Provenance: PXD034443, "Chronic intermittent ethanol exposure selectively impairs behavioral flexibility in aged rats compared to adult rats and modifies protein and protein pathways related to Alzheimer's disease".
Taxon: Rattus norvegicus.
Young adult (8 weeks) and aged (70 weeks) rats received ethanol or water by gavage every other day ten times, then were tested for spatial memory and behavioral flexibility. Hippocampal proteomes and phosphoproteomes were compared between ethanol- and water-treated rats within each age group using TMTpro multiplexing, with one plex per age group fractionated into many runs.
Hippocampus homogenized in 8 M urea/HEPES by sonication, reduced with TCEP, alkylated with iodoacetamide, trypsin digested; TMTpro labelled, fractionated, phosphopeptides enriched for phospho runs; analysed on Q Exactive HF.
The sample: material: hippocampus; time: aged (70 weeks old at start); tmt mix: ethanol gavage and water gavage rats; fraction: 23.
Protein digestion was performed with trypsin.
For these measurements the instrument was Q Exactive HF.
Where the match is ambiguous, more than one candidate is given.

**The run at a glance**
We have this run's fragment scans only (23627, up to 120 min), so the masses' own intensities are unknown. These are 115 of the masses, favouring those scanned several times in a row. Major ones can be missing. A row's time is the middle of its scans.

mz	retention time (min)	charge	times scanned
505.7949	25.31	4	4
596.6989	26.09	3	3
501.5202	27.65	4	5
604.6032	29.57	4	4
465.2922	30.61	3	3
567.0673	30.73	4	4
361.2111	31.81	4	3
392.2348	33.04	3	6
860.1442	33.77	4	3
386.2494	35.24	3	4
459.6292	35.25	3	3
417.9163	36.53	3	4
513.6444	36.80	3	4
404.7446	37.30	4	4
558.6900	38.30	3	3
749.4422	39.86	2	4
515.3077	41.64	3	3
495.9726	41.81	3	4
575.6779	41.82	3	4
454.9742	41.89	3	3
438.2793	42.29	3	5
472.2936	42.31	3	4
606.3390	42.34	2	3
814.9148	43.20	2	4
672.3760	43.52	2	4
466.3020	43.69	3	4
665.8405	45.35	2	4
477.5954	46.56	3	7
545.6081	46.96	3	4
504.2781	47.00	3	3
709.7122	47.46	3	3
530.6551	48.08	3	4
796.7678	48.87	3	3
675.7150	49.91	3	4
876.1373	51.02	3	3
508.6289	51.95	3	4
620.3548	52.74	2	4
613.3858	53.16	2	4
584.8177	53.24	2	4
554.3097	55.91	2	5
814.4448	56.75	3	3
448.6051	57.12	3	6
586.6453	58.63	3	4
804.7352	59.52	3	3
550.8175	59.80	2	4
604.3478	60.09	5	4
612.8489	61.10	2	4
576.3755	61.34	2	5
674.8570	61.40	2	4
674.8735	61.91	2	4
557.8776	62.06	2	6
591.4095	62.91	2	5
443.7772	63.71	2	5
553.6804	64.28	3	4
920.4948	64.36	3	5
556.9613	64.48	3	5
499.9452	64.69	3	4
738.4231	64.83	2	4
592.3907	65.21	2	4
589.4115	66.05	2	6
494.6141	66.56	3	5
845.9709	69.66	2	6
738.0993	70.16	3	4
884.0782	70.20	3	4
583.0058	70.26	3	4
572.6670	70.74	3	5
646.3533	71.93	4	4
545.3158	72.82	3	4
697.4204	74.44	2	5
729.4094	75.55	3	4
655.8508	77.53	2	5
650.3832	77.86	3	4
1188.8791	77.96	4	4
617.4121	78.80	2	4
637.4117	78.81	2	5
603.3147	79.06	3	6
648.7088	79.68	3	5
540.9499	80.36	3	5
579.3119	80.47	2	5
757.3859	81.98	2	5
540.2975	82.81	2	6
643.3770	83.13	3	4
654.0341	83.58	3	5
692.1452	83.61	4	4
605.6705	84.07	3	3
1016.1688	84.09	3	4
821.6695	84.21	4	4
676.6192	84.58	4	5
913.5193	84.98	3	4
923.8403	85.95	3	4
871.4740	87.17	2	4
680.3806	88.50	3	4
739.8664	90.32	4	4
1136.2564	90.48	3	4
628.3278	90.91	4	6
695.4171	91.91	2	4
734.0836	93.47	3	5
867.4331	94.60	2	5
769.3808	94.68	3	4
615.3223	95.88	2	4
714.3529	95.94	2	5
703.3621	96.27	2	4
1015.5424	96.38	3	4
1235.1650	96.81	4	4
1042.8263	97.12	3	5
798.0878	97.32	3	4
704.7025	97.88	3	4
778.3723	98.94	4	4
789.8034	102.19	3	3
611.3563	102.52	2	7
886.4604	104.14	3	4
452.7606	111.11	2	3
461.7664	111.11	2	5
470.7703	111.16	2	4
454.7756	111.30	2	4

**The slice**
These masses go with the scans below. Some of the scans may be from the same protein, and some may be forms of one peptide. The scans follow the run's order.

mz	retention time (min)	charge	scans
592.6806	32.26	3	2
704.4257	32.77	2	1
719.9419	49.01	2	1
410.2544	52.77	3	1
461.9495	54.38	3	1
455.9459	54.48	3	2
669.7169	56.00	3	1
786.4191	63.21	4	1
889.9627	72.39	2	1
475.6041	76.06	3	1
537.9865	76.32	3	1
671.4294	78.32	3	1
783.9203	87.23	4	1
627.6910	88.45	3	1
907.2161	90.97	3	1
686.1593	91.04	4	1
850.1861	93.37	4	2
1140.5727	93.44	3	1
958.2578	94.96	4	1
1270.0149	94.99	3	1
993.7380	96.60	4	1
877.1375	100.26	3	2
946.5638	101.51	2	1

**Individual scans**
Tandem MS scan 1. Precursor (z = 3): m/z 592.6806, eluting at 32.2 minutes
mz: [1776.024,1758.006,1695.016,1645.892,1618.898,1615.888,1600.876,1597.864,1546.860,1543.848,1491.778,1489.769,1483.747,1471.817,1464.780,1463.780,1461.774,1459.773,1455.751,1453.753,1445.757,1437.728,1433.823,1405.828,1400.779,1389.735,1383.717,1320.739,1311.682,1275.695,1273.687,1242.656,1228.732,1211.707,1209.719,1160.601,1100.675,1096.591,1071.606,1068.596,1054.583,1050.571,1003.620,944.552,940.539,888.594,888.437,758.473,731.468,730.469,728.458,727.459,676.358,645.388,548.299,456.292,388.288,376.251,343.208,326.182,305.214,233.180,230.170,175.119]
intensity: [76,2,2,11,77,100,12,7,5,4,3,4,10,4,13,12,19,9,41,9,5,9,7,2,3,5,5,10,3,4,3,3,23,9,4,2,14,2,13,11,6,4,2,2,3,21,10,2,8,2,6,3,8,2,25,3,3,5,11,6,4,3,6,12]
Suggested sequence: [+304.2071]-AGDQPDK[+304.2071]IPAR - near certain
From: Ubiquitin carboxyl-terminal hydrolase 54 (Usp54, Q6IE24)
Annotation:
| m/z | ion |
|---|---|
| 175.12 | y1+ |
| 343.21 | y3+ |
| 456.29 | y4+ |
| 888.59 | y5+ |
| 1003.62 | y6+ |
| 1100.68 | y7+ |
| 1228.73 | y8+ |
| 1400.78 | y10+ |
| 376.25 | b1+ |
| 548.30 | b3+ |
| 676.36 | b4+ |
| 888.44 | b6+ |
| 1320.74 | b7+ |
| 1433.82 | b8+ |
| 326.18 | y3-NH3+ |
| 1211.71 | y8-NH3+ |
| 1405.83 | a8+ |
| 1776.02 | precursor+ |
| 645.39 | PDK[+304.2071] internal |
| 758.47 | PDK[+304.2071]I internal |
| 305.21 | intact tag |

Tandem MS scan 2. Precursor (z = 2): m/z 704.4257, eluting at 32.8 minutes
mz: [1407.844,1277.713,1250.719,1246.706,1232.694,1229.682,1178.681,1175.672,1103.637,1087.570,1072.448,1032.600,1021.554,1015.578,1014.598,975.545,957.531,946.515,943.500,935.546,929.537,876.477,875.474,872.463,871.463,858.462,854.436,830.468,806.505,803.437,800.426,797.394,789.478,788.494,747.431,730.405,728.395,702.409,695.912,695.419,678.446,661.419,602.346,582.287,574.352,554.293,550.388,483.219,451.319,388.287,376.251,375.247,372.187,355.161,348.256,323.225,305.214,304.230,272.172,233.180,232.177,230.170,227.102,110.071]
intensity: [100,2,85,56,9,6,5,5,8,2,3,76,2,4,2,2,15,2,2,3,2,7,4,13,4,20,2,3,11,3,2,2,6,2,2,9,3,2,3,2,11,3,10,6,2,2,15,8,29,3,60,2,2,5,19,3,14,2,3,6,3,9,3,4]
Suggested sequence: [+304.2071]-APEQQVK[+304.2071] - near certain
From: Triple functional domain protein (Trio, F1M0Z1)
Annotation:
| m/z | ion |
|---|---|
| 451.32 | y1+ |
| 550.39 | y2+ |
| 678.45 | y3+ |
| 806.51 | y4+ |
| 935.55 | y5+ |
| 1032.60 | y6+ |
| 376.25 | b1+ |
| 602.35 | b3+ |
| 730.41 | b4+ |
| 858.46 | b5+ |
| 957.53 | b6+ |
| 661.42 | y3-NH3+ |
| 788.49 | y4-H2O+ |
| 789.48 | y4-NH3+ |
| 1014.60 | y6-H2O+ |
| 1015.58 | y6-NH3+ |
| 348.26 | a1+ |
| 574.35 | a3+ |
| 702.41 | a4+ |
| 830.47 | a5+ |
| 929.54 | a6+ |
| 695.42 | precursor-H2O++ |
| 695.91 | precursor-NH3++ |
| 1407.84 | precursor+ |
| 227.10 | PE internal |
| 355.16 | PEQ internal |
| 483.22 | PEQQ internal |
| 582.29 | PEQQV internal |
| 305.21 | intact tag |

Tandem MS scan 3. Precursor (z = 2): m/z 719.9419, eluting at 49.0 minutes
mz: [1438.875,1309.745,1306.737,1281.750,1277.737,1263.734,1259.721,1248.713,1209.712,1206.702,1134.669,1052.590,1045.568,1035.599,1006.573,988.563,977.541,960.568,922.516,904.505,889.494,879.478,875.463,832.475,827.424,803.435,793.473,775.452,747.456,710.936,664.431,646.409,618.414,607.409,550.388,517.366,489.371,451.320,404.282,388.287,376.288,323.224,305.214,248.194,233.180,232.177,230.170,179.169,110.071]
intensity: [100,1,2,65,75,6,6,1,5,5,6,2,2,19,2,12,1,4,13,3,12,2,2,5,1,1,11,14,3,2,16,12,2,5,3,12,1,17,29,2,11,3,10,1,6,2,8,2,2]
Suggested sequence: [+304.2071]-VIEEGGVK[+304.2071] - near certain
From: Neuronal-specific septin-3 (Septin3, Q9WU34)
Annotation:
| m/z | ion |
|---|---|
| 451.32 | y1+ |
| 550.39 | y2+ |
| 607.41 | y3+ |
| 664.43 | y4+ |
| 793.47 | y5+ |
| 922.52 | y6+ |
| 1035.60 | y7+ |
| 404.28 | b1+ |
| 517.37 | b2+ |
| 646.41 | b3+ |
| 775.45 | b4+ |
| 832.48 | b5+ |
| 889.49 | b6+ |
| 988.56 | b7+ |
| 904.51 | y6-H2O+ |
| 376.29 | a1+ |
| 489.37 | a2+ |
| 618.41 | a3+ |
| 747.46 | a4+ |
| 960.57 | a7+ |
| 710.94 | precursor-H2O++ |
| 1438.88 | precursor+ |
| 305.21 | intact tag |

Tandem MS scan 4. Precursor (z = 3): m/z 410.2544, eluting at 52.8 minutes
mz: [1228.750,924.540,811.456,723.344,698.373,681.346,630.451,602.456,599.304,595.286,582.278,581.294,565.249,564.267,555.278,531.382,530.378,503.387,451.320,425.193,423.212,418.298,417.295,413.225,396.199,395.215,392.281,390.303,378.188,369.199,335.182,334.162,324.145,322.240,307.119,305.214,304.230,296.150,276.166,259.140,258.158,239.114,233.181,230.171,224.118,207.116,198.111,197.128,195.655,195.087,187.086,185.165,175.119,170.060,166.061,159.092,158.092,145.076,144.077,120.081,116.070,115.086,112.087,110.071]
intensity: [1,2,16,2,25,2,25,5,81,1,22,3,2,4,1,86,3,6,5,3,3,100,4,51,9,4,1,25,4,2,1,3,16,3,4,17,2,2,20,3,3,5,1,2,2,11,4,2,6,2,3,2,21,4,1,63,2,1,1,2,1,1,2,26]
Suggested sequence: [+304.2071]-ILVWHTR - near certain
From: Galactosylgalactosylxylosylprotein 3-beta-glucuronosyltransferase 1 (B3gat1, O35789)
Annotation:
| m/z | ion |
|---|---|
| 175.12 | y1+ |
| 276.17 | y2+ |
| 413.23 | y3+ |
| 207.12 | y3++ |
| 599.30 | y4+ |
| 698.37 | y5+ |
| 811.46 | y6+ |
| 418.30 | b1+ |
| 531.38 | b2+ |
| 630.45 | b3+ |
| 158.09 | y1-NH3+ |
| 258.16 | y2-H2O+ |
| 259.14 | y2-NH3+ |
| 395.22 | y3-H2O+ |
| 396.20 | y3-NH3+ |
| 198.11 | y3-H2O++ |
| 581.29 | y4-H2O+ |
| 582.28 | y4-NH3+ |
| 681.35 | y5-NH3+ |
| 390.30 | a1+ |
| 503.39 | a2+ |
| 602.46 | a3+ |
| 1228.75 | precursor+ |
| 239.11 | HT internal |
| 296.15 | WH-CO internal |
| 324.15 | WH internal |
| 423.21 | VWH internal |
| 425.19 | WHT internal |
| 110.07 | imm. H |
| 112.09 | imm. R-NH3 |
| 159.09 | imm. W |
| 305.21 | intact tag |

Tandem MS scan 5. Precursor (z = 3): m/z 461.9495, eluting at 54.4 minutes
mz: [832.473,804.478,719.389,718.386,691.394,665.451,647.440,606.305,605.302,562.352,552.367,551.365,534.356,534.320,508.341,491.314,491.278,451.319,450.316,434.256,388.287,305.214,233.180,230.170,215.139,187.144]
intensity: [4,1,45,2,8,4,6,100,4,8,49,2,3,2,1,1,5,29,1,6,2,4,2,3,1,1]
Suggested sequence: [+304.2071]-EGDLLTK[+304.2071] - near certain
From: Cytoplasmic FMR1-interacting protein (Cyfip2, D3ZX82)
Annotation:
| m/z | ion |
|---|---|
| 451.32 | y1+ |
| 552.37 | y2+ |
| 665.45 | y3+ |
| 434.26 | b1+ |
| 491.28 | b2+ |
| 606.31 | b3+ |
| 719.39 | b4+ |
| 832.47 | b5+ |
| 534.36 | y2-H2O+ |
| 647.44 | y3-H2O+ |
| 691.39 | a4+ |
| 804.48 | a5+ |
| 187.14 | LT-CO internal |
| 215.14 | LT internal |
| 305.21 | intact tag |

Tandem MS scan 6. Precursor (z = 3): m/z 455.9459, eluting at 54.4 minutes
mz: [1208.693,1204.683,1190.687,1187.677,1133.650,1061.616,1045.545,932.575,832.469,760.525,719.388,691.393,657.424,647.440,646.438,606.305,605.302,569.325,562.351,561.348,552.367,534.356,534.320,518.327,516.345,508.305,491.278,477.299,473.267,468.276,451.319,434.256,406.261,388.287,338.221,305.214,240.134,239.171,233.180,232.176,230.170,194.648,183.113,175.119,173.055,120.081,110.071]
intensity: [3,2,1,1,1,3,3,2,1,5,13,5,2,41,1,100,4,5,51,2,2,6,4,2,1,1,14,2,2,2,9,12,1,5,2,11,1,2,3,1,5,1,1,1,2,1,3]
Against scan 5, the neutral mass is about 18.01 Da lighter. Shared peaks include scan 5's b1+, b2+, b3+, b4+, b5+ and y1+. Shifted by that mass: that scan's y2+ to 534.36, y3+ to 647.44.
Suggested sequence: [+304.2071]-EGDLLT[-18.0106]K[+304.2071] - very likely
From: Cytoplasmic FMR1-interacting protein (Cyfip2, D3ZX82)
Annotation:
| m/z | ion |
|---|---|
| 451.32 | y1+ |
| 534.36 | y2+ |
| 647.44 | y3+ |
| 760.53 | y4+ |
| 932.58 | y6+ |
| 434.26 | b1+ |
| 491.28 | b2+ |
| 606.31 | b3+ |
| 719.39 | b4+ |
| 832.47 | b5+ |
| 516.35 | y2-H2O+ |
| 473.27 | b2-H2O+ |
| 406.26 | a1+ |
| 691.39 | a4+ |
| 173.06 | GD internal |
| 305.21 | intact tag |

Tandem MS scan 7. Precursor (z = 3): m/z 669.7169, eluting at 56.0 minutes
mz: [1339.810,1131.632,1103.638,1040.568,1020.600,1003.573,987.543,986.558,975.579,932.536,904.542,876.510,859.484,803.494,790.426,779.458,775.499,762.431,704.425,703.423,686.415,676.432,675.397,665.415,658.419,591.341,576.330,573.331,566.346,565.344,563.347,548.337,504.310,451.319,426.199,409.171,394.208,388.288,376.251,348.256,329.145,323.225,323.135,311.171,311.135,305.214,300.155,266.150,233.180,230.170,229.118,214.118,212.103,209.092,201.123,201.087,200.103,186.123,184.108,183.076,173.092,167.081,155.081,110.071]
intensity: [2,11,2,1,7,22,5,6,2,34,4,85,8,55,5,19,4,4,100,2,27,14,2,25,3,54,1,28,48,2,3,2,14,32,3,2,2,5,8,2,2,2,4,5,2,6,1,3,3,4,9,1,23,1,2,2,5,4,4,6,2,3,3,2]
Suggested sequence: [+304.2071]-AQSLVEAQPNVDK[+304.2071] - near certain
From: 2-oxoglutarate dehydrogenase complex component E1 (Ogdh, Q5XI78)
Annotation:
| m/z | ion |
|---|---|
| 451.32 | y1+ |
| 566.35 | y2+ |
| 665.42 | y3+ |
| 779.46 | y4+ |
| 876.51 | y5+ |
| 376.25 | b1+ |
| 504.31 | b2+ |
| 591.34 | b3+ |
| 704.43 | b4+ |
| 803.49 | b5+ |
| 932.54 | b6+ |
| 1003.57 | b7+ |
| 1131.63 | b8+ |
| 548.34 | y2-H2O+ |
| 762.43 | y4-NH3+ |
| 859.48 | y5-NH3+ |
| 987.54 | y6-NH3+ |
| 573.33 | b3-H2O+ |
| 686.42 | b4-H2O+ |
| 348.26 | a1+ |
| 563.35 | a3+ |
| 676.43 | a4+ |
| 775.50 | a5+ |
| 904.54 | a6+ |
| 975.58 | a7+ |
| 1103.64 | a8+ |
| 173.09 | EA-CO internal |
| 183.08 | EA-H2O internal |
| 184.11 | PN-CO internal |
| 186.12 | NV-CO internal |
| 200.10 | AQ internal |
| 201.09 | EA internal |
| 201.12 | SL internal |
| 212.10 | PN internal |
| 214.12 | NV internal |
| 229.12 | VE internal |
| 300.16 | VEA internal |
| 311.14 | EAQ-H2O internal |
| 311.17 | PNV internal |
| 329.15 | EAQ internal |
| 426.20 | EAQP internal |
| 305.21 | intact tag |

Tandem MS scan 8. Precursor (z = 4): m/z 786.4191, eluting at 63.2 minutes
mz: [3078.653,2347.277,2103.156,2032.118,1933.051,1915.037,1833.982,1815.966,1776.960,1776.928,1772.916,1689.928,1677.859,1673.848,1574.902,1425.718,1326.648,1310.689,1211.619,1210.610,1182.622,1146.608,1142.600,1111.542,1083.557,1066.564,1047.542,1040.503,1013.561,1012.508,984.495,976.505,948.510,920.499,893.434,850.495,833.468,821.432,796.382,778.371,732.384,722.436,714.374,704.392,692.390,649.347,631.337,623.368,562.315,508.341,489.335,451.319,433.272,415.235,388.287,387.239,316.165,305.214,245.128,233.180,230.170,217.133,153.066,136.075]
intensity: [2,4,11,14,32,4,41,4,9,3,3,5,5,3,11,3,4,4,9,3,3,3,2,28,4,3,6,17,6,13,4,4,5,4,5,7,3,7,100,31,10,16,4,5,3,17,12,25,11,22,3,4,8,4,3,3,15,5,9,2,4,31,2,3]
Suggested sequence: [+304.2071]-QESM[+15.9949]PFAVVGSDK[+304.2071]EYQVN[+0.9840]GK[+304.2071] - near certain
From: Neuronal-specific septin-3 (Septin3, Q9WU34)
Annotation:
| m/z | ion |
|---|---|
| 451.32 | y1+ |
| 508.34 | y2+ |
| 623.37 | y3+ |
| 722.44 | y4+ |
| 850.50 | y5+ |
| 1013.56 | y6+ |
| 1142.60 | y7+ |
| 1574.90 | y8+ |
| 1689.93 | y9+ |
| 1776.96 | y10+ |
| 1833.98 | y11+ |
| 1933.05 | y12+ |
| 2032.12 | y13+ |
| 2103.16 | y14+ |
| 2347.28 | y16+ |
| 433.27 | b1+ |
| 562.32 | b2+ |
| 649.35 | b3+ |
| 796.38 | b4+ |
| 893.43 | b5+ |
| 1040.50 | b6+ |
| 1111.54 | b7+ |
| 1210.61 | b8+ |
| 833.47 | y5-NH3+ |
| 1815.97 | y11-H2O+ |
| 1915.04 | y12-H2O+ |
| 631.34 | b3-H2O+ |
| 732.38 | b4-CH4SO+ |
| 778.37 | b4-H2O+ |
| 976.51 | b6-CH4SO+ |
| 1047.54 | b7-CH4SO+ |
| 1146.61 | b8-CH4SO+ |
| 1012.51 | a6+ |
| 217.13 | PF-CO internal |
| 245.13 | PF internal |
| 316.17 | PFA internal |
| 415.24 | PFAV internal |
| 692.39 | GSDK[+304.2071] internal |
| 136.08 | imm. Y |
| 305.21 | intact tag |

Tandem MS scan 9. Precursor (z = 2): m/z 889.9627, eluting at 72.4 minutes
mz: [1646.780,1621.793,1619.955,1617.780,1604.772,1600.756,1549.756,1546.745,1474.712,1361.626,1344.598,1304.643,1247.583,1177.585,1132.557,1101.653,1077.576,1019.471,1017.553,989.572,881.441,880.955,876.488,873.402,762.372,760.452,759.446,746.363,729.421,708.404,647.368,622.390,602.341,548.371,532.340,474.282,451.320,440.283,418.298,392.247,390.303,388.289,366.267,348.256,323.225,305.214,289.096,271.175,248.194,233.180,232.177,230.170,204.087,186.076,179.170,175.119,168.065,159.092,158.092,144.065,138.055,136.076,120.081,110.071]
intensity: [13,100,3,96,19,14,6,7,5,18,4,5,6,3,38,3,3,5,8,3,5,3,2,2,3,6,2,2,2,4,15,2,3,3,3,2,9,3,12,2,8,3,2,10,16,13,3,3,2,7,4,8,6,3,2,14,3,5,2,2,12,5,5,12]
Suggested sequence: [+304.2071]-INDLEQC[+57.0215]QWIR - near certain
From: 2-oxoglutarate dehydrogenase complex component E1 (Ogdh, Q5XI78)
Annotation:
| m/z | ion |
|---|---|
| 175.12 | y1+ |
| 474.28 | y3+ |
| 602.34 | y4+ |
| 762.37 | y5+ |
| 1019.47 | y7+ |
| 1132.56 | y8+ |
| 1247.58 | y9+ |
| 1361.63 | y10+ |
| 418.30 | b1+ |
| 532.34 | b2+ |
| 647.37 | b3+ |
| 760.45 | b4+ |
| 1017.55 | b6+ |
| 1177.59 | b7+ |
| 158.09 | y1-NH3+ |
| 271.18 | y2-NH3+ |
| 873.40 | y6-NH3+ |
| 1344.60 | y10-NH3+ |
| 390.30 | a1+ |
| 880.96 | precursor-H2O++ |
| 881.44 | precursor-NH3++ |
| 159.09 | imm. W |
| 305.21 | intact tag |

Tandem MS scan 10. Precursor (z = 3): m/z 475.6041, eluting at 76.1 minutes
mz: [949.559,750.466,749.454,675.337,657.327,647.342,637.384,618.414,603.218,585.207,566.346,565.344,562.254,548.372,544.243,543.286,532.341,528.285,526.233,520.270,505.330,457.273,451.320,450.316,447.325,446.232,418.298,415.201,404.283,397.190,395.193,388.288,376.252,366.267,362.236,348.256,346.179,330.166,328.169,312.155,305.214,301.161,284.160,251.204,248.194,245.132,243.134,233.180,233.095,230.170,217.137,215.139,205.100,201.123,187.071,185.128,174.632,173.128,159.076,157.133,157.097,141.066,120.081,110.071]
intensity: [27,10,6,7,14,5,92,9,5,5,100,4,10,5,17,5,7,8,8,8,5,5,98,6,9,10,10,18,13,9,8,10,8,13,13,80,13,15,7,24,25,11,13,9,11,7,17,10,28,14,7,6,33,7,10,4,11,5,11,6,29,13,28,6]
Suggested sequence: TMLESLIADK[+304.2071] - near certain
From: Cytoplasmic FMR1-interacting protein (Cyfip2, D3ZX82)
Annotation:
| m/z | ion |
|---|---|
| 451.32 | y1+ |
| 566.35 | y2+ |
| 637.38 | y3+ |
| 750.47 | y4+ |
| 233.10 | b2+ |
| 346.18 | b3+ |
| 562.25 | b5+ |
| 675.34 | b6+ |
| 328.17 | b3-H2O+ |
| 544.24 | b5-H2O+ |
| 657.33 | b6-H2O+ |
| 205.10 | a2+ |
| 647.34 | a6+ |
| 157.13 | IA-CO internal |
| 159.08 | AD-CO internal |
| 173.13 | SL-CO internal |
| 185.13 | IA internal |
| 187.07 | AD internal |
| 201.12 | SL internal |
| 215.14 | LE-CO internal |
| 217.14 | ML-CO internal |
| 243.13 | LE internal |
| 245.13 | ML internal |
| 312.16 | LES-H2O internal |
| 330.17 | LES internal |
| 305.21 | intact tag |

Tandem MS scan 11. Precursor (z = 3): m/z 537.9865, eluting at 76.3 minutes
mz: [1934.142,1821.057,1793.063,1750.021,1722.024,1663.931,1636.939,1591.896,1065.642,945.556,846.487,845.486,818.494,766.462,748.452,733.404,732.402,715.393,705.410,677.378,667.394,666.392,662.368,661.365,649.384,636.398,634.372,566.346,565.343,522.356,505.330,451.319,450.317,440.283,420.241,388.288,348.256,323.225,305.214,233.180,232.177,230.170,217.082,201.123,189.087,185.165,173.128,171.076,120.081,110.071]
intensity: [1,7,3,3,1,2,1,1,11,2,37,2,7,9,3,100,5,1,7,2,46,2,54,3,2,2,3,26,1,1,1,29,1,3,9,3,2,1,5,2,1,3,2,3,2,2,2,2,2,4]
Suggested sequence: [+304.2071]-DLEALVTDK[+304.2071] - near certain
From: Phosphoglucomutase-like protein 5 (Pgm5, D3ZVR9)
Annotation:
| m/z | ion |
|---|---|
| 451.32 | y1+ |
| 566.35 | y2+ |
| 667.39 | y3+ |
| 766.46 | y4+ |
| 420.24 | b1+ |
| 662.37 | b3+ |
| 733.40 | b4+ |
| 846.49 | b5+ |
| 945.56 | b6+ |
| 649.38 | y3-H2O+ |
| 748.45 | y4-H2O+ |
| 715.39 | b4-H2O+ |
| 505.33 | a2+ |
| 634.37 | a3+ |
| 705.41 | a4+ |
| 818.49 | a5+ |
| 173.13 | VT-CO internal |
| 189.09 | TD-CO internal |
| 201.12 | VT internal |
| 217.08 | TD internal |
| 305.21 | intact tag |

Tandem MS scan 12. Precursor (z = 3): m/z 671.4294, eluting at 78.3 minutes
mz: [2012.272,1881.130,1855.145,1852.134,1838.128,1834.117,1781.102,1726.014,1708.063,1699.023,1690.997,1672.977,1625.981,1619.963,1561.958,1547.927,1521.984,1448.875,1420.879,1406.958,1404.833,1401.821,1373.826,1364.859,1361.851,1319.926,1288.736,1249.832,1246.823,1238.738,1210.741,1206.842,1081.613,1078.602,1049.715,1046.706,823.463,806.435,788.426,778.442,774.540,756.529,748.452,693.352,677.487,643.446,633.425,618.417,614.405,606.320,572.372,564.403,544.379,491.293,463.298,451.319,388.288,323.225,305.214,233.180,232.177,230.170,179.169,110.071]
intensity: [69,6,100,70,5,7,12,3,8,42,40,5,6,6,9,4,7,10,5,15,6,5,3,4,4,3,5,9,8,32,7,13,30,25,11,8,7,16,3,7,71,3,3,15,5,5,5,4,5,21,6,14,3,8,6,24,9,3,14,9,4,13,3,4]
Suggested sequence: [+304.2071]-WDSIK[+304.2071]PLLK[+304.2071] - near certain
From: Triple functional domain protein (Trio, F1M0Z1)
Annotation:
| m/z | ion |
|---|---|
| 451.32 | y1+ |
| 564.40 | y2+ |
| 677.49 | y3+ |
| 774.54 | y4+ |
| 1206.84 | y5+ |
| 1319.93 | y6+ |
| 1406.96 | y7+ |
| 1521.98 | y8+ |
| 491.29 | b1+ |
| 606.32 | b2+ |
| 693.35 | b3+ |
| 806.44 | b4+ |
| 1238.74 | b5+ |
| 1448.88 | b7+ |
| 1561.96 | b8+ |
| 756.53 | y4-H2O+ |
| 788.43 | b4-H2O+ |
| 463.30 | a1+ |
| 778.44 | a4+ |
| 1210.74 | a5+ |
| 1420.88 | a7+ |
| 2012.27 | precursor+ |
| 633.43 | SIK[+304.2071] internal |
| 643.45 | IK[+304.2071]P internal |
| 748.45 | DSIK[+304.2071] internal |
| 305.21 | intact tag |

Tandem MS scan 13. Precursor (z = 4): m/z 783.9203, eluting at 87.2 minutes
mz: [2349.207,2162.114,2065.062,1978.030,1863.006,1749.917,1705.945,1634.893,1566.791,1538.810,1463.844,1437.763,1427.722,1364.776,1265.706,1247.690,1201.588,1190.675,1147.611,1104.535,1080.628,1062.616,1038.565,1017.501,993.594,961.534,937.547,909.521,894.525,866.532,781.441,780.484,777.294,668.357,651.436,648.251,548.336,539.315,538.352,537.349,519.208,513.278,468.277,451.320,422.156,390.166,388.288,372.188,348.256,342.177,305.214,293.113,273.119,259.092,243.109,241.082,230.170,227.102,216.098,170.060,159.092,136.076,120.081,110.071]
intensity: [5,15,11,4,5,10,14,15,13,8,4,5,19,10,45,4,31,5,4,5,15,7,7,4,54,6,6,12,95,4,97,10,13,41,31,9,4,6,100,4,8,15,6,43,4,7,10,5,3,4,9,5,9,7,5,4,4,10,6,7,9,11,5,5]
Suggested sequence: [+304.2071]-YAELLVSQGVVNQPEYEEEISK[+304.2071] - near certain
From: 2-oxoglutarate dehydrogenase complex component E1 (Ogdh, Q5XI78)
Annotation:
| m/z | ion |
|---|---|
| 451.32 | y1+ |
| 538.35 | y2+ |
| 651.44 | y3+ |
| 780.48 | y4+ |
| 909.52 | y5+ |
| 1038.57 | y6+ |
| 1427.72 | y9+ |
| 468.28 | b1+ |
| 539.32 | b2+ |
| 668.36 | b3+ |
| 781.44 | b4+ |
| 894.53 | b5+ |
| 993.59 | b6+ |
| 1080.63 | b7+ |
| 1265.71 | b9+ |
| 1364.78 | b10+ |
| 1463.84 | b11+ |
| 1705.95 | b13+ |
| 1062.62 | b7-H2O+ |
| 1190.68 | b8-H2O+ |
| 1247.69 | b9-H2O+ |
| 866.53 | a5+ |
| 216.10 | SQ internal |
| 227.10 | PE internal |
| 241.08 | EE-H2O internal |
| 243.11 | NQ internal |
| 259.09 | EE internal |
| 273.12 | SQG internal |
| 293.11 | EY internal |
| 342.18 | VNQ internal |
| 372.19 | VSQG internal |
| 390.17 | PEY internal |
| 422.16 | EYE internal |
| 519.21 | PEYE internal |
| 648.25 | PEYEE internal |
| 777.29 | PEYEEE internal |
| 136.08 | imm. Y |
| 305.21 | intact tag |

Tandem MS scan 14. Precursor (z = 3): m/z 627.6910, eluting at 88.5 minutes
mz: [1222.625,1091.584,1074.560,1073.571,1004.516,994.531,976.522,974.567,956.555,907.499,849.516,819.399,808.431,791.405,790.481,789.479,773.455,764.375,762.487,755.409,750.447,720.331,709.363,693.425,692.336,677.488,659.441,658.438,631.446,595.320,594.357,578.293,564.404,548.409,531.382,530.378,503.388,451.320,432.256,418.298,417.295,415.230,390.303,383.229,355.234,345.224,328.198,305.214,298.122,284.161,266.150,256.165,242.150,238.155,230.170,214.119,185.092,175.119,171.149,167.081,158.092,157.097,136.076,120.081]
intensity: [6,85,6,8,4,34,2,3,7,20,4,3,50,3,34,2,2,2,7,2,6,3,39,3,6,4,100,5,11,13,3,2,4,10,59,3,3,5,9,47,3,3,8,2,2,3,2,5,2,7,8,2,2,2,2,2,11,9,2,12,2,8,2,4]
Suggested sequence: [+304.2071]-LLQMPSVVNYSGLR - near certain
From: Inverted formin 2 (Inf2, A0ABK0LVR6)
Annotation:
| m/z | ion |
|---|---|
| 175.12 | y1+ |
| 345.22 | y3+ |
| 432.26 | y4+ |
| 595.32 | y5+ |
| 709.36 | y6+ |
| 808.43 | y7+ |
| 907.50 | y8+ |
| 994.53 | y9+ |
| 1091.58 | y10+ |
| 1222.63 | y11+ |
| 418.30 | b1+ |
| 531.38 | b2+ |
| 659.44 | b3+ |
| 790.48 | b4+ |
| 974.57 | b6+ |
| 158.09 | y1-NH3+ |
| 328.20 | y3-NH3+ |
| 415.23 | y4-NH3+ |
| 578.29 | y5-NH3+ |
| 692.34 | y6-NH3+ |
| 791.41 | y7-NH3+ |
| 976.52 | y9-H2O+ |
| 1073.57 | y10-H2O+ |
| 1074.56 | y10-NH3+ |
| 773.46 | b4-NH3+ |
| 956.56 | b6-H2O+ |
| 390.30 | a1+ |
| 503.39 | a2+ |
| 631.45 | a3+ |
| 762.49 | a4+ |
| 157.10 | PS-CO internal |
| 167.08 | PS-H2O internal |
| 185.09 | PS internal |
| 214.12 | VN internal |
| 242.15 | LQ internal |
| 266.15 | PSV-H2O internal |
| 284.16 | PSV internal |
| 383.23 | PSVV internal |
| 136.08 | imm. Y |
| 305.21 | intact tag |

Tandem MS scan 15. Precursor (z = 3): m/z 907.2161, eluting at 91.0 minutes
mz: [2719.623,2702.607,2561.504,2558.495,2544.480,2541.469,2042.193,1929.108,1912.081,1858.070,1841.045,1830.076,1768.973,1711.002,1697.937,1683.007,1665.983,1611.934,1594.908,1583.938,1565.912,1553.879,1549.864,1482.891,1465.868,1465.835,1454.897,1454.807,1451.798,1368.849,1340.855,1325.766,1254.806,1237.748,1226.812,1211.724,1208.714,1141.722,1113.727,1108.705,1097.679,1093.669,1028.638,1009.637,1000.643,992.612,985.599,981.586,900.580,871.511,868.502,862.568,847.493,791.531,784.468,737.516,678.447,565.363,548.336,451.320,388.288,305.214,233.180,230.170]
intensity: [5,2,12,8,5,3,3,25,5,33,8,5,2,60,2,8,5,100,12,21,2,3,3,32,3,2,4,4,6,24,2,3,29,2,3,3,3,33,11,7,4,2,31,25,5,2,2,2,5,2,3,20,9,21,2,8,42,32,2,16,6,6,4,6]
Suggested sequence: [+304.2071]-K[+304.2071]YQILNNEVFAILNK[+304.2071] - near certain
From: Cytoplasmic FMR1-interacting protein (Cyfip2, D3ZX82)
Annotation:
| m/z | ion |
|---|---|
| 451.32 | y1+ |
| 565.36 | y2+ |
| 678.45 | y3+ |
| 791.53 | y4+ |
| 862.57 | y5+ |
| 1009.64 | y6+ |
| 1108.71 | y7+ |
| 1237.75 | y8+ |
| 1465.84 | y10+ |
| 737.52 | b1+ |
| 900.58 | b2+ |
| 1028.64 | b3+ |
| 1141.72 | b4+ |
| 1254.81 | b5+ |
| 1368.85 | b6+ |
| 1482.89 | b7+ |
| 1611.93 | b8+ |
| 1711.00 | b9+ |
| 1858.07 | b10+ |
| 1929.11 | b11+ |
| 2042.19 | b12+ |
| 548.34 | y2-NH3+ |
| 992.61 | y6-NH3+ |
| 1465.87 | b7-NH3+ |
| 1594.91 | b8-NH3+ |
| 847.49 | b9-NH3++ |
| 1841.05 | b10-NH3+ |
| 1912.08 | b11-NH3+ |
| 1000.64 | a3+ |
| 1113.73 | a4+ |
| 1226.81 | a5+ |
| 1340.86 | a6+ |
| 1454.90 | a7+ |
| 1583.94 | a8+ |
| 1683.01 | a9+ |
| 1830.08 | a10+ |
| 2719.62 | precursor+ |
| 305.21 | intact tag |

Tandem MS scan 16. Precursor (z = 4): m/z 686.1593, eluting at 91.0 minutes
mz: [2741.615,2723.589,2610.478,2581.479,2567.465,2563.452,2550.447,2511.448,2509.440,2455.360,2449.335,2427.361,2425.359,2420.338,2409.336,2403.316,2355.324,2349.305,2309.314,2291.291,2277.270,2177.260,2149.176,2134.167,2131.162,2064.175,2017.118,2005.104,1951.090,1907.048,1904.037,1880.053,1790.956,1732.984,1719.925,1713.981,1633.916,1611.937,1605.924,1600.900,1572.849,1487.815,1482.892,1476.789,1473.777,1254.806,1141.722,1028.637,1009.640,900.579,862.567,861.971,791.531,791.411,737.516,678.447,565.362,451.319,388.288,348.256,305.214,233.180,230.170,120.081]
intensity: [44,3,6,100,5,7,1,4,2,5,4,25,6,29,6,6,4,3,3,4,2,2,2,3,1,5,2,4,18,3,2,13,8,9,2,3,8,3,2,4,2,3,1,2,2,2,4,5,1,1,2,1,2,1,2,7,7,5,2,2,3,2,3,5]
Against scan 15, this peptide measures about 21.98 Da heavier. Recurring here: that scan's b5+, b7+, y1+, y2+, y3+, y4+, y5+ and y6+. Moved by the same mass: scan 15's b8+ to 1633.92, b9+ to 1732.98, b10+ to 1880.05, b11+ to 1951.09, b12+ to 2064.18.
Suggested sequence: [+304.2071]-K[+304.2071]YQILNNEVFAILNK[+304.2071], carrying a sodium ion in place of a proton (+21.982 Da) at an undetermined site - very likely
From: Cytoplasmic FMR1-interacting protein (Cyfip2, D3ZX82)
Annotation:
| m/z | ion |
|---|---|
| 451.32 | y1+ |
| 565.36 | y2+ |
| 678.45 | y3+ |
| 791.53 | y4+ |
| 862.57 | y5+ |
| 1009.64 | y6+ |
| 1487.82 | y10+ |
| 1600.90 | y11+ |
| 1713.98 | y12+ |
| 2005.10 | y14+ |
| 737.52 | b1+ |
| 900.58 | b2+ |
| 1028.64 | b3+ |
| 1141.72 | b4+ |
| 1254.81 | b5+ |
| 1482.89 | b7+ |
| 1633.92 | b8+ |
| 1732.98 | b9+ |
| 1880.05 | b10+ |
| 1951.09 | b11+ |
| 2064.18 | b12+ |
| 2177.26 | b13+ |
| 2291.29 | b14+ |
| 1605.92 | a8+ |
| 2741.62 | precursor+ |
| 120.08 | imm. F |
| 305.21 | intact tag |

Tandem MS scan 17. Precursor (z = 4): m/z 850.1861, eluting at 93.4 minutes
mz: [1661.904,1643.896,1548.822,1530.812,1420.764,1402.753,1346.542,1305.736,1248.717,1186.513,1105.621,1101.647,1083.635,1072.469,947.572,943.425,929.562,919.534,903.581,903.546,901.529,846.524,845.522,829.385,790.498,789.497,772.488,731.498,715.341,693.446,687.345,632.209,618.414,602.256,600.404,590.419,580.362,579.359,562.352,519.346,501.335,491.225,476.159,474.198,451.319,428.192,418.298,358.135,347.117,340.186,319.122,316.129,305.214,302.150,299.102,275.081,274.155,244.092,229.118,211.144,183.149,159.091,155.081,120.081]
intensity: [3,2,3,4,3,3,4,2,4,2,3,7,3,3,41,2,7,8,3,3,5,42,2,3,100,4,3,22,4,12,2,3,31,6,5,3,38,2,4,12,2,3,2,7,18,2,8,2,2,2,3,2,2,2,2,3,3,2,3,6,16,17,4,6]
Suggested sequence: [+304.2071]-LTVIDTPGFGDQINNENC[+57.0215]WEPIEK[+304.2071] - near certain
From: Neuronal-specific septin-3 (Septin3, Q9WU34)
Annotation:
| m/z | ion |
|---|---|
| 451.32 | y1+ |
| 580.36 | y2+ |
| 693.45 | y3+ |
| 790.50 | y4+ |
| 919.53 | y5+ |
| 1105.62 | y6+ |
| 418.30 | b1+ |
| 519.35 | b2+ |
| 618.41 | b3+ |
| 731.50 | b4+ |
| 846.52 | b5+ |
| 947.57 | b6+ |
| 1101.65 | b8+ |
| 1248.72 | b9+ |
| 1305.74 | b10+ |
| 1420.76 | b11+ |
| 1548.82 | b12+ |
| 1661.90 | b13+ |
| 562.35 | y2-H2O+ |
| 772.49 | y4-H2O+ |
| 901.53 | y5-H2O+ |
| 501.34 | b2-H2O+ |
| 600.40 | b3-H2O+ |
| 929.56 | b6-H2O+ |
| 1083.64 | b8-H2O+ |
| 1402.75 | b11-H2O+ |
| 1530.81 | b12-H2O+ |
| 1643.90 | b13-H2O+ |
| 590.42 | a3+ |
| 155.08 | PG internal |
| 183.15 | PI-CO internal |
| 211.14 | PI internal |
| 229.12 | ID internal |
| 244.09 | DQ internal |
| 275.08 | NC[+57.0215] internal |
| 302.15 | PGF internal |
| 316.13 | WE internal |
| 319.12 | C[+57.0215]W-CO internal |
| 340.19 | EPI internal |
| 347.12 | C[+57.0215]W internal |
| 358.14 | NNE internal |
| 474.20 | PGFGD internal |
| 476.16 | C[+57.0215]WE internal |
| 602.26 | PGFGDQ internal |
| 120.08 | imm. F |
| 159.09 | imm. W |
| 305.21 | intact tag |

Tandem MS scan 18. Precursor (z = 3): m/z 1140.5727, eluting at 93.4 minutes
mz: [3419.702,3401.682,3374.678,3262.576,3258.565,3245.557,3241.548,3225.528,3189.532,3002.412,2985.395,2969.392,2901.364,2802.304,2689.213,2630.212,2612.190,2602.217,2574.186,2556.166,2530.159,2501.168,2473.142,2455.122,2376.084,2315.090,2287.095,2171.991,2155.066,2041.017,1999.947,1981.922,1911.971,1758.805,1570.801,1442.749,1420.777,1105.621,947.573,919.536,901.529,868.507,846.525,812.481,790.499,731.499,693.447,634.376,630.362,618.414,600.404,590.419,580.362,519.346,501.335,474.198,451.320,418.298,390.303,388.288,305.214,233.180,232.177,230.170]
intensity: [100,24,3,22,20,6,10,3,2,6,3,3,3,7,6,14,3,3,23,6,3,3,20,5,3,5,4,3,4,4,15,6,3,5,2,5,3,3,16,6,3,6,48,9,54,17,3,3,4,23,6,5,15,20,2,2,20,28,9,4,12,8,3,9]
Relative to scan 17, the neutral mass is about 21.98 Da heavier. Shared peaks include scan 17's b5+, b6+, y1+, y2+, y3+, y4+, y5+ and y6+.
Suggested sequence: [+304.2071]-LTVIDTPGFGDQINNENC[+57.0215]WEPIEK[+304.2071] plus a sodium ion in place of a proton (+21.982 Da), site not determined - very likely
From: Neuronal-specific septin-3 (Septin3, Q9WU34)
Annotation:
| m/z | ion |
|---|---|
| 451.32 | y1+ |
| 580.36 | y2+ |
| 693.45 | y3+ |
| 790.50 | y4+ |
| 919.54 | y5+ |
| 1105.62 | y6+ |
| 1758.81 | y11+ |
| 1999.95 | y13+ |
| 2171.99 | y15+ |
| 2376.08 | y17+ |
| 2473.14 | y18+ |
| 2574.19 | y19+ |
| 2689.21 | y20+ |
| 2802.30 | y21+ |
| 2901.36 | y22+ |
| 3002.41 | y23+ |
| 418.30 | b1+ |
| 519.35 | b2+ |
| 618.41 | b3+ |
| 731.50 | b4+ |
| 846.53 | b5+ |
| 947.57 | b6+ |
| 2041.02 | b16+ |
| 2155.07 | b17+ |
| 2315.09 | b18+ |
| 2501.17 | b19+ |
| 2630.21 | b20+ |
| 2969.39 | b23+ |
| 901.53 | y5-H2O+ |
| 1981.92 | y13-H2O+ |
| 2455.12 | y18-H2O+ |
| 2556.17 | y19-H2O+ |
| 2985.40 | y23-NH3+ |
| 501.34 | b2-H2O+ |
| 600.40 | b3-H2O+ |
| 2612.19 | b20-H2O+ |
| 390.30 | a1+ |
| 590.42 | a3+ |
| 2287.10 | a18+ |
| 2602.22 | a20+ |
| 3419.70 | precursor+ |
| 474.20 | PGFGD internal |
| 305.21 | intact tag |

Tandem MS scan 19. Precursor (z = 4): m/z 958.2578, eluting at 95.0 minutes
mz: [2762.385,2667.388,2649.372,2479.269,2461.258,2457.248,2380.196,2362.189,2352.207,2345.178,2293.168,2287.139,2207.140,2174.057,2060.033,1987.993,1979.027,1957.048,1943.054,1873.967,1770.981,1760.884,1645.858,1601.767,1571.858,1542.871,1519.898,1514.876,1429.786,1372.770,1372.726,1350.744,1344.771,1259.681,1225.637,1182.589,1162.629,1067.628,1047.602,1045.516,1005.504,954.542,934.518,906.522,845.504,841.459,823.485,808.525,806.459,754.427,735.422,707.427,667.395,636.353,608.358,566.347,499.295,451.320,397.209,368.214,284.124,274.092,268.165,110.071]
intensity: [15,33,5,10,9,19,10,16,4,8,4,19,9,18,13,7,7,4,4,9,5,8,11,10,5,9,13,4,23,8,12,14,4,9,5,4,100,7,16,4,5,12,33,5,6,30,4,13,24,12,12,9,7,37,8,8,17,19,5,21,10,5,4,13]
Suggested sequence: [+304.2071]-GHHVAQLDPLGILDADLDSSVPADIISSTDK[+304.2071] plus a sodium ion in place of a proton (+21.982 Da), site not determined - very likely
From: 2-oxoglutarate dehydrogenase complex component E1 (Ogdh, Q5XI78)
Annotation:
| m/z | ion |
|---|---|
| 451.32 | y1+ |
| 566.35 | y2+ |
| 667.40 | y3+ |
| 754.43 | y4+ |
| 841.46 | y5+ |
| 954.54 | y6+ |
| 1067.63 | y7+ |
| 1350.74 | y10+ |
| 1760.88 | y14+ |
| 1873.97 | y15+ |
| 2060.03 | y17+ |
| 499.30 | b2+ |
| 636.35 | b3+ |
| 735.42 | b4+ |
| 368.21 | b4++ |
| 806.46 | b5+ |
| 934.52 | b6+ |
| 1047.60 | b7+ |
| 1162.63 | b8+ |
| 1259.68 | b9+ |
| 1372.77 | b10+ |
| 1429.79 | b11+ |
| 1542.87 | b12+ |
| 1770.98 | b14+ |
| 1957.05 | b16+ |
| 2207.14 | b18+ |
| 1182.59 | b20-NH3++ |
| 608.36 | a3+ |
| 707.43 | a4+ |
| 906.52 | a6+ |
| 1344.77 | a10+ |
| 1514.88 | a12+ |
| 268.17 | PLG internal |
| 284.12 | PAD internal |
| 397.21 | PADI internal |
| 110.07 | imm. H |

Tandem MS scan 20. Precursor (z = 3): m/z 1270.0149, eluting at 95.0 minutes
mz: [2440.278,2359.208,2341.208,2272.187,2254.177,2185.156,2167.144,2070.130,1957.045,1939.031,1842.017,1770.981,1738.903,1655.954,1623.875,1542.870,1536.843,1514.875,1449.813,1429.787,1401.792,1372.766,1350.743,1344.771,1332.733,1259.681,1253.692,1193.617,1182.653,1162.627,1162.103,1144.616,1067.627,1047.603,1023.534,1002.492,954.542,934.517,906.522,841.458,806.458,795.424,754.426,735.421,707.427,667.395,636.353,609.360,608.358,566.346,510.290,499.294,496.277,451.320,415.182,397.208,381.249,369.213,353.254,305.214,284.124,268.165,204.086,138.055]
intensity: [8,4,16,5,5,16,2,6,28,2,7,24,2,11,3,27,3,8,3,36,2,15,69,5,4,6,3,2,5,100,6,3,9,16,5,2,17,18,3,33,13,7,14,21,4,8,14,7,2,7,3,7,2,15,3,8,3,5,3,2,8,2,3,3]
Relative to scan 19, the neutral mass is about 21.98 Da lighter. Recurring here: that scan's y1+, y2+, y3+, y4+, y5+, y6+, y7+ and y10+. Moved by the same mass: that scan's b18+ to 2185.16, y14+ to 1738.90.
Suggested sequence: [+304.2071]-GHHVAQLDPLGILDADLDSSVPADIISSTDK[+304.2071] - near certain
From: 2-oxoglutarate dehydrogenase complex component E1 (Ogdh, Q5XI78)
Annotation:
| m/z | ion |
|---|---|
| 451.32 | y1+ |
| 566.35 | y2+ |
| 667.40 | y3+ |
| 754.43 | y4+ |
| 841.46 | y5+ |
| 954.54 | y6+ |
| 1067.63 | y7+ |
| 1182.65 | y8+ |
| 1253.69 | y9+ |
| 1350.74 | y10+ |
| 1449.81 | y11+ |
| 1536.84 | y12+ |
| 1623.88 | y13+ |
| 1738.90 | y14+ |
| 499.29 | b2+ |
| 636.35 | b3+ |
| 735.42 | b4+ |
| 806.46 | b5+ |
| 934.52 | b6+ |
| 1047.60 | b7+ |
| 1162.63 | b8+ |
| 1259.68 | b9+ |
| 1372.77 | b10+ |
| 1429.79 | b11+ |
| 1542.87 | b12+ |
| 1655.95 | b13+ |
| 1770.98 | b14+ |
| 1842.02 | b15+ |
| 1957.05 | b16+ |
| 2070.13 | b17+ |
| 2185.16 | b18+ |
| 2272.19 | b19+ |
| 2359.21 | b20+ |
| 1332.73 | y10-H2O+ |
| 1144.62 | b8-H2O+ |
| 1939.03 | b16-H2O+ |
| 2167.14 | b18-H2O+ |
| 2254.18 | b19-H2O+ |
| 2341.21 | b20-H2O+ |
| 2440.28 | b21-H2O+ |
| 608.36 | a3+ |
| 707.43 | a4+ |
| 906.52 | a6+ |
| 1344.77 | a10+ |
| 1401.79 | a11+ |
| 1514.88 | a12+ |
| 268.17 | PLG internal |
| 284.12 | PAD internal |
| 381.25 | PLGI internal |
| 397.21 | PADI internal |
| 415.18 | LDAD internal |
| 510.29 | PADII internal |
| 609.36 | PLGILD internal |
| 305.21 | intact tag |

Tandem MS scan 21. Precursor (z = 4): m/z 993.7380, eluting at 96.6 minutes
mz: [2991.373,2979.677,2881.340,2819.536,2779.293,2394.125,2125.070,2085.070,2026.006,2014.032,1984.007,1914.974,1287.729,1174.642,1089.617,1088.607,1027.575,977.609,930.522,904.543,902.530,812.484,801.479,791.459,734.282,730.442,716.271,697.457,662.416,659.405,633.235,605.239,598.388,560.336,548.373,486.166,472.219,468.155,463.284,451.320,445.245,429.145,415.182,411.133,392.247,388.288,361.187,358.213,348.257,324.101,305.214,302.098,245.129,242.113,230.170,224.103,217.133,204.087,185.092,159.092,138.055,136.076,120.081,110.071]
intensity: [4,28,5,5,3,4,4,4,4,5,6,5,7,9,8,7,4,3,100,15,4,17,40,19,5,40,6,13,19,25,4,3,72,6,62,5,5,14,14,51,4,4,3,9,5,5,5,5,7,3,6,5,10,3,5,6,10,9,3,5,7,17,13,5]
Suggested sequence: [+304.2071]-SAPVAAEPFLSGTSSNYVEEM[+15.9949]YC[+57.0215]AWLENPK[+304.2071] - toss-up; [+304.2071]-SAPVAAEPFLSGTSSNYVEEMYC[+57.0215]AW[+15.9949]LENPK[+304.2071] - toss-up
The peaks do not settle the modification site.
From: 2-oxoglutarate dehydrogenase complex component E1 (Ogdh, Q5XI78)
Annotation (first sequence):
| m/z | ion |
|---|---|
| 451.32 | y1+ |
| 548.37 | y2+ |
| 662.42 | y3+ |
| 791.46 | y4+ |
| 904.54 | y5+ |
| 392.25 | b1+ |
| 463.28 | b2+ |
| 560.34 | b3+ |
| 659.41 | b4+ |
| 730.44 | b5+ |
| 801.48 | b6+ |
| 930.52 | b7+ |
| 1027.58 | b8+ |
| 1174.64 | b9+ |
| 1287.73 | b10+ |
| 1984.01 | b17+ |
| 902.53 | a7+ |
| 217.13 | PF-CO internal |
| 245.13 | PF internal |
| 324.10 | YC[+57.0215] internal |
| 358.21 | PFL internal |
| 445.25 | PFLS internal |
| 120.08 | imm. F |
| 136.08 | imm. Y |
| 159.09 | imm. W |
| 305.21 | intact tag |

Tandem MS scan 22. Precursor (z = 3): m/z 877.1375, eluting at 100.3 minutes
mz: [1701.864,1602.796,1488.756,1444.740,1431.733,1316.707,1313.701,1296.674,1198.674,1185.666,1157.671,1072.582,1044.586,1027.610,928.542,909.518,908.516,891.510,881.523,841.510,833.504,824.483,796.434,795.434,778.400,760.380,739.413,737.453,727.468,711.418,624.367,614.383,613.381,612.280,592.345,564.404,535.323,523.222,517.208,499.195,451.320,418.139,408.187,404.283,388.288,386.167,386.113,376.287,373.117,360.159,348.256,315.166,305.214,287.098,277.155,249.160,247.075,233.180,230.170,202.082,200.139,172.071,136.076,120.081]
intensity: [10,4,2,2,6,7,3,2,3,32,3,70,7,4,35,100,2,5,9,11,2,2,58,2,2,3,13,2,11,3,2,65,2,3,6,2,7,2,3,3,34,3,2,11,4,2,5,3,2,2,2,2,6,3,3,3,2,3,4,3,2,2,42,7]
Suggested sequence: [+304.2071]-VMGFGLYLMDGNVSNIYK[+304.2071] - near certain
From: Cytoplasmic FMR1-interacting protein (Cyfip2, D3ZX82)
Annotation:
| m/z | ion |
|---|---|
| 451.32 | y1+ |
| 614.38 | y2+ |
| 727.47 | y3+ |
| 841.51 | y4+ |
| 928.54 | y5+ |
| 1027.61 | y6+ |
| 1198.67 | y8+ |
| 1313.70 | y9+ |
| 1444.74 | y10+ |
| 404.28 | b1+ |
| 535.32 | b2+ |
| 592.35 | b3+ |
| 739.41 | b4+ |
| 796.43 | b5+ |
| 909.52 | b6+ |
| 1072.58 | b7+ |
| 1185.67 | b8+ |
| 1316.71 | b9+ |
| 1431.73 | b10+ |
| 1488.76 | b11+ |
| 1602.80 | b12+ |
| 1701.86 | b13+ |
| 824.48 | y4-NH3+ |
| 1296.67 | y9-NH3+ |
| 891.51 | b6-H2O+ |
| 376.29 | a1+ |
| 711.42 | a4+ |
| 881.52 | a6+ |
| 1044.59 | a7+ |
| 1157.67 | a8+ |
| 172.07 | GN internal |
| 202.08 | SN internal |
| 247.08 | MD internal |
| 249.16 | LY-CO internal |
| 277.16 | LY internal |
| 287.10 | DGN internal |
| 315.17 | SNI internal |
| 360.16 | LMD internal |
| 386.17 | DGNV internal |
| 418.14 | MDGN internal |
| 523.22 | YLMD internal |
| 120.08 | imm. F |
| 136.08 | imm. Y |
| 305.21 | intact tag |

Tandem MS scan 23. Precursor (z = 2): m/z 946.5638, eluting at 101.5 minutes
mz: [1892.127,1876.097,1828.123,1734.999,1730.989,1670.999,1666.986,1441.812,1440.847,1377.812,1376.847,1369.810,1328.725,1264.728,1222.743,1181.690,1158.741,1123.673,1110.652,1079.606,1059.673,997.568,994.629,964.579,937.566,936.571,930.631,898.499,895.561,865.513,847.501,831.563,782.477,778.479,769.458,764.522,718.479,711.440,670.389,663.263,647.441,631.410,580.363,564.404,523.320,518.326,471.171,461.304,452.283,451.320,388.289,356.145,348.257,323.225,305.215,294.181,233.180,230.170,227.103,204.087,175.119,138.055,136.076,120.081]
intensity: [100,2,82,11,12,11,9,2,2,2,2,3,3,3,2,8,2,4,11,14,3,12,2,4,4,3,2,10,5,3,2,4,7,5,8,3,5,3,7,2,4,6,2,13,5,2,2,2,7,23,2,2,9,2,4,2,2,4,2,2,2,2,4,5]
Suggested sequence: [+304.2071]-FAFVEVIAM[+15.9949]IK[+304.2071] - near certain
From: Cytoplasmic FMR1-interacting protein (Cyfip2, D3ZX82)
Annotation:
| m/z | ion |
|---|---|
| 451.32 | y1+ |
| 564.40 | y2+ |
| 711.44 | y3+ |
| 782.48 | y4+ |
| 895.56 | y5+ |
| 994.63 | y6+ |
| 1123.67 | y7+ |
| 1222.74 | y8+ |
| 1369.81 | y9+ |
| 1440.85 | y10+ |
| 452.28 | b1+ |
| 523.32 | b2+ |
| 670.39 | b3+ |
| 769.46 | b4+ |
| 898.50 | b5+ |
| 997.57 | b6+ |
| 1110.65 | b7+ |
| 1181.69 | b8+ |
| 1328.73 | b9+ |
| 1441.81 | b10+ |
| 647.44 | y3-CH4SO+ |
| 718.48 | y4-CH4SO+ |
| 831.56 | y5-CH4SO+ |
| 930.63 | y6-CH4SO+ |
| 1059.67 | y7-CH4SO+ |
| 1158.74 | y8-CH4SO+ |
| 1376.85 | y10-CH4SO+ |
| 1264.73 | b9-CH4SO+ |
| 1377.81 | b10-CH4SO+ |
| 937.57 | precursor-H2O++ |
| 1892.13 | precursor+ |
| 120.08 | imm. F |
| 305.22 | intact tag |

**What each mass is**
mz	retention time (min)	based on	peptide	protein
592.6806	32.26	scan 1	[+304.2071]-AGDQPDK[+304.2071]IPAR	Usp54
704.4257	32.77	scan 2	[+304.2071]-APEQQVK[+304.2071]	Trio
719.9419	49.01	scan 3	[+304.2071]-VIEEGGVK[+304.2071]	Septin3
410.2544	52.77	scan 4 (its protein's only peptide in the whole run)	[+304.2071]-ILVWHTR	B3gat1 (rests on one peptide)
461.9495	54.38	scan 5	[+304.2071]-EGDLLTK[+304.2071]	Cyfip2
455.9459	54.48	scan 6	[+304.2071]-EGDLLT[-18.0106]K[+304.2071]	Cyfip2
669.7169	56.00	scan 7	[+304.2071]-AQSLVEAQPNVDK[+304.2071]	Ogdh
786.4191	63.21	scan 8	[+304.2071]-QESM[+15.9949]PFAVVGSDK[+304.2071]EYQVN[+0.9840]GK[+304.2071]	Septin3
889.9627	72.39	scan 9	[+304.2071]-INDLEQC[+57.0215]QWIR	Ogdh
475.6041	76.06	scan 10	TMLESLIADK[+304.2071]	Cyfip2
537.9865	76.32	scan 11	[+304.2071]-DLEALVTDK[+304.2071]	Pgm5
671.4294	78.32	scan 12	[+304.2071]-WDSIK[+304.2071]PLLK[+304.2071]	Trio
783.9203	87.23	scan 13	[+304.2071]-YAELLVSQGVVNQPEYEEEISK[+304.2071]	Ogdh
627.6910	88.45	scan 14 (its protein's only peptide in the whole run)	[+304.2071]-LLQMPSVVNYSGLR	Inf2 (rests on one peptide)
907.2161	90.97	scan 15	[+304.2071]-K[+304.2071]YQILNNEVFAILNK[+304.2071]	Cyfip2
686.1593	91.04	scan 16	[+304.2071]-K[+304.2071]YQILNNEVFAILNK[+304.2071], carrying a sodium ion in place of a proton (+21.982 Da) at an undetermined site	Cyfip2
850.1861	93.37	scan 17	[+304.2071]-LTVIDTPGFGDQINNENC[+57.0215]WEPIEK[+304.2071]	Septin3
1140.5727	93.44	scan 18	[+304.2071]-LTVIDTPGFGDQINNENC[+57.0215]WEPIEK[+304.2071] with a sodium ion in place of a proton (+21.982 Da); the site is not settled	Septin3
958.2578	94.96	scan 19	[+304.2071]-GHHVAQLDPLGILDADLDSSVPADIISSTDK[+304.2071] with a sodium ion in place of a proton (+21.982 Da); the site is not settled	Ogdh
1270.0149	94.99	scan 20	[+304.2071]-GHHVAQLDPLGILDADLDSSVPADIISSTDK[+304.2071]	Ogdh
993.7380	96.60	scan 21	[+304.2071]-SAPVAAEPFLSGTSSNYVEEM[+15.9949]YC[+57.0215]AWLENPK[+304.2071] (site uncertain)	Ogdh
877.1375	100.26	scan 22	[+304.2071]-VMGFGLYLMDGNVSNIYK[+304.2071]	Cyfip2
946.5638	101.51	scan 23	[+304.2071]-FAFVEVIAM[+15.9949]IK[+304.2071]	Cyfip2

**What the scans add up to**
- Scans 2 and 12: 2 peptides of Triple functional domain protein (Trio, F1M0Z1). These scans cover residues 135-143 and 1104-1110 of its 3100 residues.
- Scans 3, 8, 17 and 18: 3 peptides of Neuronal-specific septin-3 (Septin3, Q9WU34). These scans cover residues 111-118, 121-144 and 256-275 of its 358 residues.
- Scans 5, 6, 10, 15, 16, 22 and 23: 5 peptides of Cytoplasmic FMR1-interacting protein (Cyfip2, D3ZX82). These scans cover residues 290-307, 472-482, 587-596, 1100-1106 and 1233-1247 of its 1277 residues.
- Scans 7, 9, 13, 19, 20 and 21: 5 peptides of 2-oxoglutarate dehydrogenase complex component E1 (Ogdh, Q5XI78). These scans cover residues 41-70, 110-122, 141-171, 225-235 and 540-561 of its 1023 residues.